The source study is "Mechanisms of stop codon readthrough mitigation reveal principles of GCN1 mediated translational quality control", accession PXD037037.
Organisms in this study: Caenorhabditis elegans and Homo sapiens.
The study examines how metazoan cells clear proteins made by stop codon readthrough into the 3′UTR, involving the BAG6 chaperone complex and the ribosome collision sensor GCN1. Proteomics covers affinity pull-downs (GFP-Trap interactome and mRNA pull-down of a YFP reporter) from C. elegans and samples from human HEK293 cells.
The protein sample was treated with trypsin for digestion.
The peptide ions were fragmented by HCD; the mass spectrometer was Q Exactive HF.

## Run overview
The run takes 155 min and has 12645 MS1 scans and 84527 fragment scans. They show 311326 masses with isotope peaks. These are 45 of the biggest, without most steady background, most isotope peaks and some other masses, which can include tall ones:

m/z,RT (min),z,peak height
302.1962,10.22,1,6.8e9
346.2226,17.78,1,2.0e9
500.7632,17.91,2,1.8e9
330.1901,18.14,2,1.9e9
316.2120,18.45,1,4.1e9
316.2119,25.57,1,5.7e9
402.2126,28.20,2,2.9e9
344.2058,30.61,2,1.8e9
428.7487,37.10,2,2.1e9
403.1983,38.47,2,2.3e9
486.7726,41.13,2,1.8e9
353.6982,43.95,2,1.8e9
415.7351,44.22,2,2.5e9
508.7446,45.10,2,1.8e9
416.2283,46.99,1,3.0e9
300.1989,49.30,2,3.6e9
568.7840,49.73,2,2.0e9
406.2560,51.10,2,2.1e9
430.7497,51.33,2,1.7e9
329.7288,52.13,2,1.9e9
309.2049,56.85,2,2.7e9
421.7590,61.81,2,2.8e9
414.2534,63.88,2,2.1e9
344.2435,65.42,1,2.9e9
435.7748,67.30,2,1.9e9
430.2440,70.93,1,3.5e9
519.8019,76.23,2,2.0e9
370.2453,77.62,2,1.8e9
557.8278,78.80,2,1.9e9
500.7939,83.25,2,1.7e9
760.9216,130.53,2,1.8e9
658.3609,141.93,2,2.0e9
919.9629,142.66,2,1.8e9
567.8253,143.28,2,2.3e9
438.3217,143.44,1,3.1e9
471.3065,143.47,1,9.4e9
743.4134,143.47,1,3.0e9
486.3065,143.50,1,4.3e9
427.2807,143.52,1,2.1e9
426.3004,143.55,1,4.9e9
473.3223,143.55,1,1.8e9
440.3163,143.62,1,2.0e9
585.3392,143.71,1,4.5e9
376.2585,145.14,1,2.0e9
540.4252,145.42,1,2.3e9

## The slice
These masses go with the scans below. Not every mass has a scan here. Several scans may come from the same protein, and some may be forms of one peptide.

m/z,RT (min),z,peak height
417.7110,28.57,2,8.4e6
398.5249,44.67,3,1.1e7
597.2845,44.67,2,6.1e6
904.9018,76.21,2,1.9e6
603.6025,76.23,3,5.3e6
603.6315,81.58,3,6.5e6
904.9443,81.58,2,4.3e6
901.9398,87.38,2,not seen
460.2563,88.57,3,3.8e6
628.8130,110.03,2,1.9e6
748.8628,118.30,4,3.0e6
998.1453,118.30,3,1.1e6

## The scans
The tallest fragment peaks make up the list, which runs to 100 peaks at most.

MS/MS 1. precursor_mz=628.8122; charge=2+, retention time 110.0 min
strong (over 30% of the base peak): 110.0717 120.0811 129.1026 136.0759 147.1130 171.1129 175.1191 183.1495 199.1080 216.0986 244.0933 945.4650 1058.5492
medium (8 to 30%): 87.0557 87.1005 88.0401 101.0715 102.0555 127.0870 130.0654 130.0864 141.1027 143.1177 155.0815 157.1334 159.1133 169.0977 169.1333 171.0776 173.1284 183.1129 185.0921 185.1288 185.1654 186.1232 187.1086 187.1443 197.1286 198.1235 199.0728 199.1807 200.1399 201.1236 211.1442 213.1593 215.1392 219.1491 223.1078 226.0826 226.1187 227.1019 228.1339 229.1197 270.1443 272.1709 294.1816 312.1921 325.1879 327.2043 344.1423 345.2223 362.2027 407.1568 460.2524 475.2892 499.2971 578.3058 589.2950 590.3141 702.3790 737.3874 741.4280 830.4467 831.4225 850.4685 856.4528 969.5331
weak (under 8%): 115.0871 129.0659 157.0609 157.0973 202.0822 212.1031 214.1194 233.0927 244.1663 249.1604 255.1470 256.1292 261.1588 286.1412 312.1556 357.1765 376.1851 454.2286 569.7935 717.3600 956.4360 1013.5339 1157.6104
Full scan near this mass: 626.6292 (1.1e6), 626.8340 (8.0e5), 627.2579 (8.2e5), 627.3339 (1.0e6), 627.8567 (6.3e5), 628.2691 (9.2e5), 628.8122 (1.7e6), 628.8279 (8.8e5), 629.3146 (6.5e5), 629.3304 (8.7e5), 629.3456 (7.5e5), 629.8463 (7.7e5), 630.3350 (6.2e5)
Interpreted peaks:
Y immonium	136.08
F immonium	120.08
b_2	244.09
y_1	147.11
y_1-18	129.10
a_2	216.10
y_1-17	130.09
E immonium	102.06
b_2-18	226.08
b_3	407.16
y_6	737.39
a_1	87.06
y_5	590.31
y_3	362.20
D immonium	88.04
y_4	475.29
y_7	850.47
internal-LFD	376.19
y_8	1013.53
Ranking:
1. NEYLFDLNTK | 99%
Source protein: Tyrosine-protein phosphatase domain-containing protein (CELE_T04F3.3, Q22158)
Probable co-eluting peptide: TPLNEIEDAVR (2+, m/z 628.83): y_1 175.12, b_2 199.11, b_3 312.19, y_3 345.22, y_4 460.25, y_5 589.30, y_6 702.38, y_7 831.42, y_8 945.47, y_9 1058.55

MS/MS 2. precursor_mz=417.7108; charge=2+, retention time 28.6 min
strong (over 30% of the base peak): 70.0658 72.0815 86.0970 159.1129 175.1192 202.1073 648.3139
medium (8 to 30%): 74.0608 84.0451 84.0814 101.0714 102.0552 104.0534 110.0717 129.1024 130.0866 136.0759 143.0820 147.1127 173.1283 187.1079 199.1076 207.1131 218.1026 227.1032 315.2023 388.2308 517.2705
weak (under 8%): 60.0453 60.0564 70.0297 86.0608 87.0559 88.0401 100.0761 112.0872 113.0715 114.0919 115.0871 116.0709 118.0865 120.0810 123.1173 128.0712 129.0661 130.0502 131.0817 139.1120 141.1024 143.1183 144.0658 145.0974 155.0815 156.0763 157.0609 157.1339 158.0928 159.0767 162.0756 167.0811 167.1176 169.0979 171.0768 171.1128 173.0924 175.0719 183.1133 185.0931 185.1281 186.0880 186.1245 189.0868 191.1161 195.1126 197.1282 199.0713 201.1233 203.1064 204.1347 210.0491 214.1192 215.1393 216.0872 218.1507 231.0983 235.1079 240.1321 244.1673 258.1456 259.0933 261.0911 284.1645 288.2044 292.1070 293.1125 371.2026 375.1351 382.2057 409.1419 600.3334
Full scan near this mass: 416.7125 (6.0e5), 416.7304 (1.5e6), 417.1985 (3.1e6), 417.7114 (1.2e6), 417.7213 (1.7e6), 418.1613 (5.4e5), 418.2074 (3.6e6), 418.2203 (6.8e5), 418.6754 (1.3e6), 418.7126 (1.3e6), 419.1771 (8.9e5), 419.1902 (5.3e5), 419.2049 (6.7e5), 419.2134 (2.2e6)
Interpreted peaks:
a_2	159.11
y_5	648.31
y_1	175.12
V immonium	72.08
b_2	187.11
y_4	517.27
M immonium	104.05
E-18 immonium	84.05
y_3	388.23
E immonium	102.06
N immonium	87.06
y_1-17	158.09
a_1	60.05
b_2-18	169.10
internal-MEN	375.14
y_3-17	371.20
R-17 immonium	112.09
Ranking:
1. SVMENVR | 55%
Source protein: ABC-type antigen peptide transporter (haf-4, Q9TZD9), if the peptide is right

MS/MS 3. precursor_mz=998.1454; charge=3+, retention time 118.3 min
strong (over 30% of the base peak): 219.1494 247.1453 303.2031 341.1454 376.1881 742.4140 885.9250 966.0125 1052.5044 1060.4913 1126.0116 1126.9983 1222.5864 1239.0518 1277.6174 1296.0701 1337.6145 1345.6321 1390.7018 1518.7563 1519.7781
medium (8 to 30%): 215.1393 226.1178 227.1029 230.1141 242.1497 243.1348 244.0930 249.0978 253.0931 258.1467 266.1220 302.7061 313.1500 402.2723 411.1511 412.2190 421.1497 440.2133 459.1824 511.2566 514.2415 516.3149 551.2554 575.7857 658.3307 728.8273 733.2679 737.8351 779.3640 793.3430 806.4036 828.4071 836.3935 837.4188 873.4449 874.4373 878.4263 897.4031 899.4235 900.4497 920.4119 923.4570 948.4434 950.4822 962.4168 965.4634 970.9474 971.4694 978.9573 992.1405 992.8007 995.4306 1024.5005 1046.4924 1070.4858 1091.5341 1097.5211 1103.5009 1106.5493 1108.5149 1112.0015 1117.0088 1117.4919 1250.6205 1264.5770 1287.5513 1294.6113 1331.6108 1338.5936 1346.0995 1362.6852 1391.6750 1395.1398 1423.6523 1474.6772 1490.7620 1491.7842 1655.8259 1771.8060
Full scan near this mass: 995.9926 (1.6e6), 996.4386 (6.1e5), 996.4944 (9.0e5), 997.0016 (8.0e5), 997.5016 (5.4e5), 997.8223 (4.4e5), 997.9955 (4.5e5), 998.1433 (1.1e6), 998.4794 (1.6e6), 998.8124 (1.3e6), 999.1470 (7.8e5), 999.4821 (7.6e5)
Interpreted peaks:
b_18(2+)	1126.01
b_12	1518.76
y_3	303.20
internal-PEN	341.15
b_17(2+)	1060.49
y_7	742.41
a_2	219.15
b_21(2+)	1296.07
b_8	1052.50
y_12	1337.61
b_11	1390.70
y_11	1222.59
b_14(2+)	885.93
b_3	376.19
b_22(2+)	1345.63
b_10	1277.62
b_2	247.15
b_20(2+)	1239.05
b_16(2+)	978.96
y_13(2+)	737.84
internal-PENV	440.21
b_18-17(2+)	1117.49
internal-EP	227.10
y_13	1474.68
b_13(2+)	828.41
b_24(2+)	1423.65
y_5	516.31
b_13	1655.83
y_8	873.44
a_12	1490.76
internal-QI	242.15
p-18(3+)	992.14
b_18-18(2+)	1117.01
y_17(2+)	970.95
b_7	923.46
internal-HN(deam)	253.09
b_23(2+)	1395.14
y_13-18(2+)	728.83
b_21-17(2+)	1287.55
internal-PQ	226.12
internal-EN	244.09
y_4	402.27
y_14-17(2+)	793.34
Ranking:
1. VFEYIDREPQIQHN(deam)GEYMPENVVGK | 99%
Source protein: ABC-type antigen peptide transporter (haf-4, Q9TZD9)

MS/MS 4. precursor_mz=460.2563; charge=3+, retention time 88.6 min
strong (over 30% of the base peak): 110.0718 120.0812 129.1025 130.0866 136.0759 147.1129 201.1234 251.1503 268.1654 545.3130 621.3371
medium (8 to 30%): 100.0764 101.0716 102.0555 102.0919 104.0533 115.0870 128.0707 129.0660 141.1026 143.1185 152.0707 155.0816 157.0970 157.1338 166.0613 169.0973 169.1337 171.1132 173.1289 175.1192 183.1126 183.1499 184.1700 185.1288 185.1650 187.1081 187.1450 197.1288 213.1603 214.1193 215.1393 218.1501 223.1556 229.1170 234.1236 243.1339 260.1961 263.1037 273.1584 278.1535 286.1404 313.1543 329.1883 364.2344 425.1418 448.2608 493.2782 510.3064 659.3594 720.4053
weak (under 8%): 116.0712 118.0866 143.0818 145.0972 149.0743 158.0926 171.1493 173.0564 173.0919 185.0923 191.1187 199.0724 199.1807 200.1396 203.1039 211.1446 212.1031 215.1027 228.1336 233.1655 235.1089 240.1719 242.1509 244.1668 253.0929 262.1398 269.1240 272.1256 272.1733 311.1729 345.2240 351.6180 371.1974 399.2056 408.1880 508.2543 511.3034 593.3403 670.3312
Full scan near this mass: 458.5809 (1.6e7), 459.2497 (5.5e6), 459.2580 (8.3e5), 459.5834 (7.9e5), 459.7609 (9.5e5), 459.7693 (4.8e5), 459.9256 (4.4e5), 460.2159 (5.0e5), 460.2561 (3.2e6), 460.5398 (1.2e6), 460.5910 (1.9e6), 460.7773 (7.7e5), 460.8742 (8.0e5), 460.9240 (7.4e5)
Interpreted peaks:
y_1	147.11
y_1-18	129.10
b_2	251.15
y_5	545.31
internal-PGL	268.17
y_1-17	130.09
H immonium	110.07
b_5	621.34
b_3	364.23
b_4	493.28
y_2	278.15
y_5(2+)	273.16
Q immonium	101.07
M immonium	104.05
y_4	448.26
E immonium	102.06
a_2	223.16
y_6	659.36
b_6	720.41
y_7-17(2+)	371.20
internal-HLEQ	508.25
a_5	593.34
internal-PGLM	399.21
internal-NPG	269.12
b_5(2+)	311.17
Ranking:
1. LHLEQVNPGLMK | 99%
Source protein: glutamate synthase (NADH) (CELE_W07E11.1, K8F7V7)

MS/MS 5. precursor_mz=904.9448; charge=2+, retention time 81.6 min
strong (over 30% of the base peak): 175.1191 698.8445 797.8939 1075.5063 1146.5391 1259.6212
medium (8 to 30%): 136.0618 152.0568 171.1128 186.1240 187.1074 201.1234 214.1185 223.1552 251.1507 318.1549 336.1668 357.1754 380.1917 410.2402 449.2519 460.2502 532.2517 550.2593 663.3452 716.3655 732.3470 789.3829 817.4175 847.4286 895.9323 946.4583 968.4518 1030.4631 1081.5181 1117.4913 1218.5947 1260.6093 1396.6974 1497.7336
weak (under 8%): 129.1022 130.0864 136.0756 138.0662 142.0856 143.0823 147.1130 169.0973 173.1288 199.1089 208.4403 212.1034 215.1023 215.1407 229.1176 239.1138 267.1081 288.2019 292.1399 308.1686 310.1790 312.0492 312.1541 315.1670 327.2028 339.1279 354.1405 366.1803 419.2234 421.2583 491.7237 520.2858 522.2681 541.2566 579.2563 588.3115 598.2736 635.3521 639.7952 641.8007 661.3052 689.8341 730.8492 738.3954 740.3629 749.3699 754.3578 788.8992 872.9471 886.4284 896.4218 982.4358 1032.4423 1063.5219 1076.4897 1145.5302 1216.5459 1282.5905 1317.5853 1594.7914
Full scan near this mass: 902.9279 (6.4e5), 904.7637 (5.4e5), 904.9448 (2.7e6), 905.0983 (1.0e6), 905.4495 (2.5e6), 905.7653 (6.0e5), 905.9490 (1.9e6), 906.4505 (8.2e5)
Interpreted peaks:
y_10	1146.54
y_14(2+)	797.89
y_11	1259.62
y_12(2+)	698.84
y_1	175.12
y_9	1075.51
internal-PTH	336.17
internal-HL	251.15
y_8	946.46
y_7	817.42
a_2	187.11
y_12	1396.70
internal-PTHL	449.25
b_5	550.26
y_13	1497.73
b_6	663.35
y_15(2+)	847.43
internal-PTH-18	318.15
p-18(2+)	895.93
y_4	460.25
internal-HL-28	223.16
y_14-17(2+)	789.38
internal-LD-28	201.12
internal-GL	171.11
y_6	716.37
b_5-18	532.25
internal-PT	199.11
p-17(2+)	896.42
y_14-18(2+)	788.90
a_5	522.27
y_13(2+)	749.37
internal-TH	239.11
b_2	215.10
internal-LD	229.12
b_3	312.15
internal-PTHLA	520.29
y_5	588.31
y_14	1594.79
y_12-18(2+)	689.83
a_6	635.35
y_13-18(2+)	740.36
Ranking:
1. DVPTHLAEETQQGLDR | 99%
Source protein: Activator of Hsp90 ATPase AHSA1-like N-terminal domain-containing protein (ahsa-1, Q93168)
Probable co-eluting peptide: NVLTVHIDDGM(ox)QPTPR (2+, m/z 904.95): b_2 214.12, b_3 327.20, y_9 1032.44, y_10 1145.53, y_11 1282.59

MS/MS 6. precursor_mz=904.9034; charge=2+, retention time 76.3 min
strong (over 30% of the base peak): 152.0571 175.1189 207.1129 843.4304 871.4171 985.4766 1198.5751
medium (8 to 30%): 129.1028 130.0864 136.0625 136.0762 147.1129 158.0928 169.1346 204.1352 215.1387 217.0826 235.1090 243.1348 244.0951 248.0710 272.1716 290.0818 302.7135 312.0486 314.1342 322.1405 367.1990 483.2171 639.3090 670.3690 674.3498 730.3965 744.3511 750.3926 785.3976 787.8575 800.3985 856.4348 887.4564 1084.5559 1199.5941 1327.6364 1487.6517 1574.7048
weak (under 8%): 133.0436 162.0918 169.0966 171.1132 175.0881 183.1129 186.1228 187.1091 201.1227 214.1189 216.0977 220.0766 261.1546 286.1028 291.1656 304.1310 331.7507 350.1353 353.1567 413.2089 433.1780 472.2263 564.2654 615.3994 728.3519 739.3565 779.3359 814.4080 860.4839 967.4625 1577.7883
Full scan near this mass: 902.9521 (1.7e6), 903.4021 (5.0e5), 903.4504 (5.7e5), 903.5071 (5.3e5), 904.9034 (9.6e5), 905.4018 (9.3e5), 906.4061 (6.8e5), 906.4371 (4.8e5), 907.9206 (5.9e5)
Interpreted peaks:
a_2	207.11
y_8	985.48
y_7	856.43
y_1-18	129.10
y_9	1084.56
b_2	235.11
Y immonium	136.08
y_1	147.11
y_2	204.14
y_5	670.37
y_13(2+)	787.86
b_3	322.14
y_12	1487.65
y_11	1327.64
y_6	785.40
y_1-17	130.09
y_13	1574.70
y_3	367.20
y_8-18	967.46
C(cam) immonium	133.04
y_2-18	186.12
y_2-17	187.11
b_3-18	304.13
y_13-17(2+)	779.34
Ranking:
1. SFSC(cam)ENVEADRFYGK | 99%
Source protein: ABC-type antigen peptide transporter (haf-4, Q9TZD9)

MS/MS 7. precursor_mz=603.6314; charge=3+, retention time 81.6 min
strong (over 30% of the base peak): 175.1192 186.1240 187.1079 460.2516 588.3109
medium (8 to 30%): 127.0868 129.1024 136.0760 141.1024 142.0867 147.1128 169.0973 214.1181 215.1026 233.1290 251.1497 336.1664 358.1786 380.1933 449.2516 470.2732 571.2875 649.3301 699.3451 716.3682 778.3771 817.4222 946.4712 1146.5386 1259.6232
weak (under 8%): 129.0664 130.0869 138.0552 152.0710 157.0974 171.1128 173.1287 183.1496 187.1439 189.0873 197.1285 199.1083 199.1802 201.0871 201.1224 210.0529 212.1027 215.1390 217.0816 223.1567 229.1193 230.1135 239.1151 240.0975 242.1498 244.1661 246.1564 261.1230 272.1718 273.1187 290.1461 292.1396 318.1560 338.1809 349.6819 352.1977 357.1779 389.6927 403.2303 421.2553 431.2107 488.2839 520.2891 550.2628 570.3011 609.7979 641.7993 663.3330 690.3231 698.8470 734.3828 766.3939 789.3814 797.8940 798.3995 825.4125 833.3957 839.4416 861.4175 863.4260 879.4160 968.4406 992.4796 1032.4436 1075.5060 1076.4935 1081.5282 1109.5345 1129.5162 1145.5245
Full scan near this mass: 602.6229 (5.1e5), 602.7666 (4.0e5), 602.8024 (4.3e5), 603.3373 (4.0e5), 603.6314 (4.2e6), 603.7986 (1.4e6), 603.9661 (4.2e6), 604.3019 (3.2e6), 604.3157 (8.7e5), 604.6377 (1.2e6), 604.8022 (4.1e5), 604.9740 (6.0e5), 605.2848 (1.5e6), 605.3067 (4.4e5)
The same neutral mass as scan 5, at another charge and at about the same time. The peaks in common include that scan's y_5, y_6, y_7, y_9, y_10, y_11, y_12(2+) and y_14(2+).
Interpreted peaks:
a_2	187.11
y_4	460.25
y_1	175.12
y_5	588.31
y_10	1146.54
b_2	215.10
internal-PTH	336.17
internal-HL	251.15
y_6-17	699.35
y_5-17	571.29
internal-PTHL	449.25
y_6	716.37
y_11	1259.62
y_7	817.42
internal-PTHLAE	649.33
internal-PTH-18	318.16
y_9	1075.51
y_12(2+)	698.85
y_2	290.15
internal-LD-28	201.12
internal-PTHLA	520.29
y_14(2+) M+1	798.40
internal-TH	239.12
internal-HL-28	223.16
internal-TQ	230.11
internal-TQ-18	212.10
internal-GL	171.11
internal-AE	201.09
b_8	863.43
y_6-18(2+)	349.68
y_14(2+)	797.89
y_2-17	273.12
y_3	403.23
b_7	734.38
b_5	550.26
internal-LD	229.12
y_14-17(2+)	789.38
y_5-18	570.30
y_10-17	1129.52
internal-THL	352.20
internal-PT	199.11
internal-VP	197.13
Ranking:
1. DVPTHLAEETQQGLDR | 99%
Source protein: Activator of Hsp90 ATPase AHSA1-like N-terminal domain-containing protein (ahsa-1, Q93168)

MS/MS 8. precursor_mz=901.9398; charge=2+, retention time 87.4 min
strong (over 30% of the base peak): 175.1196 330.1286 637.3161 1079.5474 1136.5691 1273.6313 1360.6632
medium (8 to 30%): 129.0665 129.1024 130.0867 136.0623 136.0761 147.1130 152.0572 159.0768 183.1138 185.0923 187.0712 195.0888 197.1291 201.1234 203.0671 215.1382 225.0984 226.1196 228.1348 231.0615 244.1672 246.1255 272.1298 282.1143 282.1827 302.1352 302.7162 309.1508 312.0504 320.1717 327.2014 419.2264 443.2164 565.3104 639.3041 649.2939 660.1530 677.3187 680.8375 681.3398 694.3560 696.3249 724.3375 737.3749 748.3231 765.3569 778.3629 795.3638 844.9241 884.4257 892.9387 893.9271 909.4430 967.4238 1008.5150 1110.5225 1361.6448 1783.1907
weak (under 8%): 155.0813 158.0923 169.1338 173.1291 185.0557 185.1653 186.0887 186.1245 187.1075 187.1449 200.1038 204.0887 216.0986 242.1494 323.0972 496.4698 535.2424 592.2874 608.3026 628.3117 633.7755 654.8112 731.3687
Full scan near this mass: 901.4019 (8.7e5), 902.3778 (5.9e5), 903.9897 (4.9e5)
Interpreted peaks:
y_10	1136.57
b_3	330.13
y_11(2+)	637.32
y_1	175.12
y_12	1360.66
y_11	1273.63
y_9	1079.55
Y immonium	136.08
y_7	909.44
y_4	565.31
y_12(2+) M+1	681.34
internal-SH	225.10
internal-LN	228.13
y_8	1008.52
y_12(2+)	680.84
internal-LS	201.12
b_6-18	649.29
p-18(2+)	892.94
a_3	302.14
internal-HG	195.09
y_13(2+)	737.37
b_7	724.34
b_2	231.06
internal-LS-18	183.11
internal-GA	129.07
b_8	795.36
y_5-17	677.32
y_5	694.36
b_4	443.22
a_2	203.07
y_11-18(2+)	628.31
internal-TN	216.10
internal-LS-28	173.13
y_1-17	158.09
Ranking:
1. DDVLSHGAVTNEYLNR | 99%
Source protein: glutamate synthase (NADH) (CELE_W07E11.1, K8F7V7)

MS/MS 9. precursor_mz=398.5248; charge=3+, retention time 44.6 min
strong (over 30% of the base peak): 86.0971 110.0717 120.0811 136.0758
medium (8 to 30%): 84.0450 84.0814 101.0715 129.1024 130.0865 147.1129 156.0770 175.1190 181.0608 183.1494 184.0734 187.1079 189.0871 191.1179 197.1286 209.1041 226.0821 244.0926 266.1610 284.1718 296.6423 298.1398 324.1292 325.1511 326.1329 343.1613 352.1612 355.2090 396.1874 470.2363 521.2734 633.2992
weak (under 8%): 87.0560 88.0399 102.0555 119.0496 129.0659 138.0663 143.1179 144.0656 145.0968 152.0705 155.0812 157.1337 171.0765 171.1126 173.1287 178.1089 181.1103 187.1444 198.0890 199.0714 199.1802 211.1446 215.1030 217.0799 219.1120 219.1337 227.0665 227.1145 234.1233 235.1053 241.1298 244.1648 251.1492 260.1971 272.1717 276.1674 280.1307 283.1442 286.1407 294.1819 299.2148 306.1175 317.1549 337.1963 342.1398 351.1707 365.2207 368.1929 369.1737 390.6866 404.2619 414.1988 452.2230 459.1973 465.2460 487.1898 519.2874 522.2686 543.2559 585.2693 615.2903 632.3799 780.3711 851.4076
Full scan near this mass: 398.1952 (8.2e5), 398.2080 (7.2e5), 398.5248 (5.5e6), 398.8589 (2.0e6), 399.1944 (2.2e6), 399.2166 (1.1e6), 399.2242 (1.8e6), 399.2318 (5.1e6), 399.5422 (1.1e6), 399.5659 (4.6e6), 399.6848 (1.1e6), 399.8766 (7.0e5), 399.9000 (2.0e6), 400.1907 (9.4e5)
Interpreted peaks:
F immonium	120.08
Y immonium	136.08
H immonium	110.07
y_1	147.11
internal-AF-28	191.12
y_4	470.24
y_1-18	129.10
y_5	633.30
b_4-18	396.19
Q-17 immonium	84.05
y_2	284.17
K-17 immonium	84.08
internal-DV-28	187.11
y_3	355.21
y_1-17	130.09
b_3-17	326.13
internal-AH	209.10
internal-DAH	324.13
b_3-18	325.15
y_2-18	266.16
b_2-18	226.08
b_2	244.09
a_1	101.07
b_3	343.16
internal-VA-28	143.12
D immonium	88.04
b_2-17	227.07
internal-DV	215.10
internal-VA	171.11
y_6(2+)	390.69
b_4	414.20
y_6	780.37
b_5-18	543.26
internal-AF	219.11
y_5(2+)	317.15
y_3(2+)	178.11
y_5-18	615.29
internal-AH-28	181.11
y_4-18	452.22
y_7	851.41
y_3-18	337.20
internal-DVA	286.14
Ranking:
1. QDVAFYDAHK | 99%
Source protein: ABC-type antigen peptide transporter (haf-4, Q9TZD9)

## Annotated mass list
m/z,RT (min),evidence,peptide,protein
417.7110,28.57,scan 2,SVMENVR (uncertain),"haf-4, if the peptide is right"
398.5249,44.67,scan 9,QDVAFYDAHK,haf-4
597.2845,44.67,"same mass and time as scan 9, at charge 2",QDVAFYDAHK,haf-4
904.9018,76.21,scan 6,SFSC(cam)ENVEADRFYGK,haf-4
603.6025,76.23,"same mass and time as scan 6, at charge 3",SFSC(cam)ENVEADRFYGK,haf-4
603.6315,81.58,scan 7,DVPTHLAEETQQGLDR,ahsa-1
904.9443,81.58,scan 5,DVPTHLAEETQQGLDR,ahsa-1
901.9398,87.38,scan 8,DDVLSHGAVTNEYLNR,glutamate synthase (NADH) (K8F7V7)
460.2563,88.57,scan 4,LHLEQVNPGLMK,glutamate synthase (NADH) (K8F7V7)
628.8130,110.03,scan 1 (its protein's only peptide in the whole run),NEYLFDLNTK,Tyrosine-protein phosphatase domain-containing protein (Q22158) (rests on one peptide)
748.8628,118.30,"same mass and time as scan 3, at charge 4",VFEYIDREPQIQHN(deam)GEYMPENVVGK,haf-4
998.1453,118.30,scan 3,VFEYIDREPQIQHN(deam)GEYMPENVVGK,haf-4

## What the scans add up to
- Scans 3, 6 and 9: 3 peptides of ABC-type antigen peptide transporter (haf-4, Q9TZD9). These scans cover residues 266-275, 374-388 and 473-497 of its 787 residues. Scan 2 may belong here too.
- Scans 4 and 8: 2 peptides of glutamate synthase (NADH) (CELE_W07E11.1, K8F7V7). These scans cover residues 458-485 of its 2185 residues.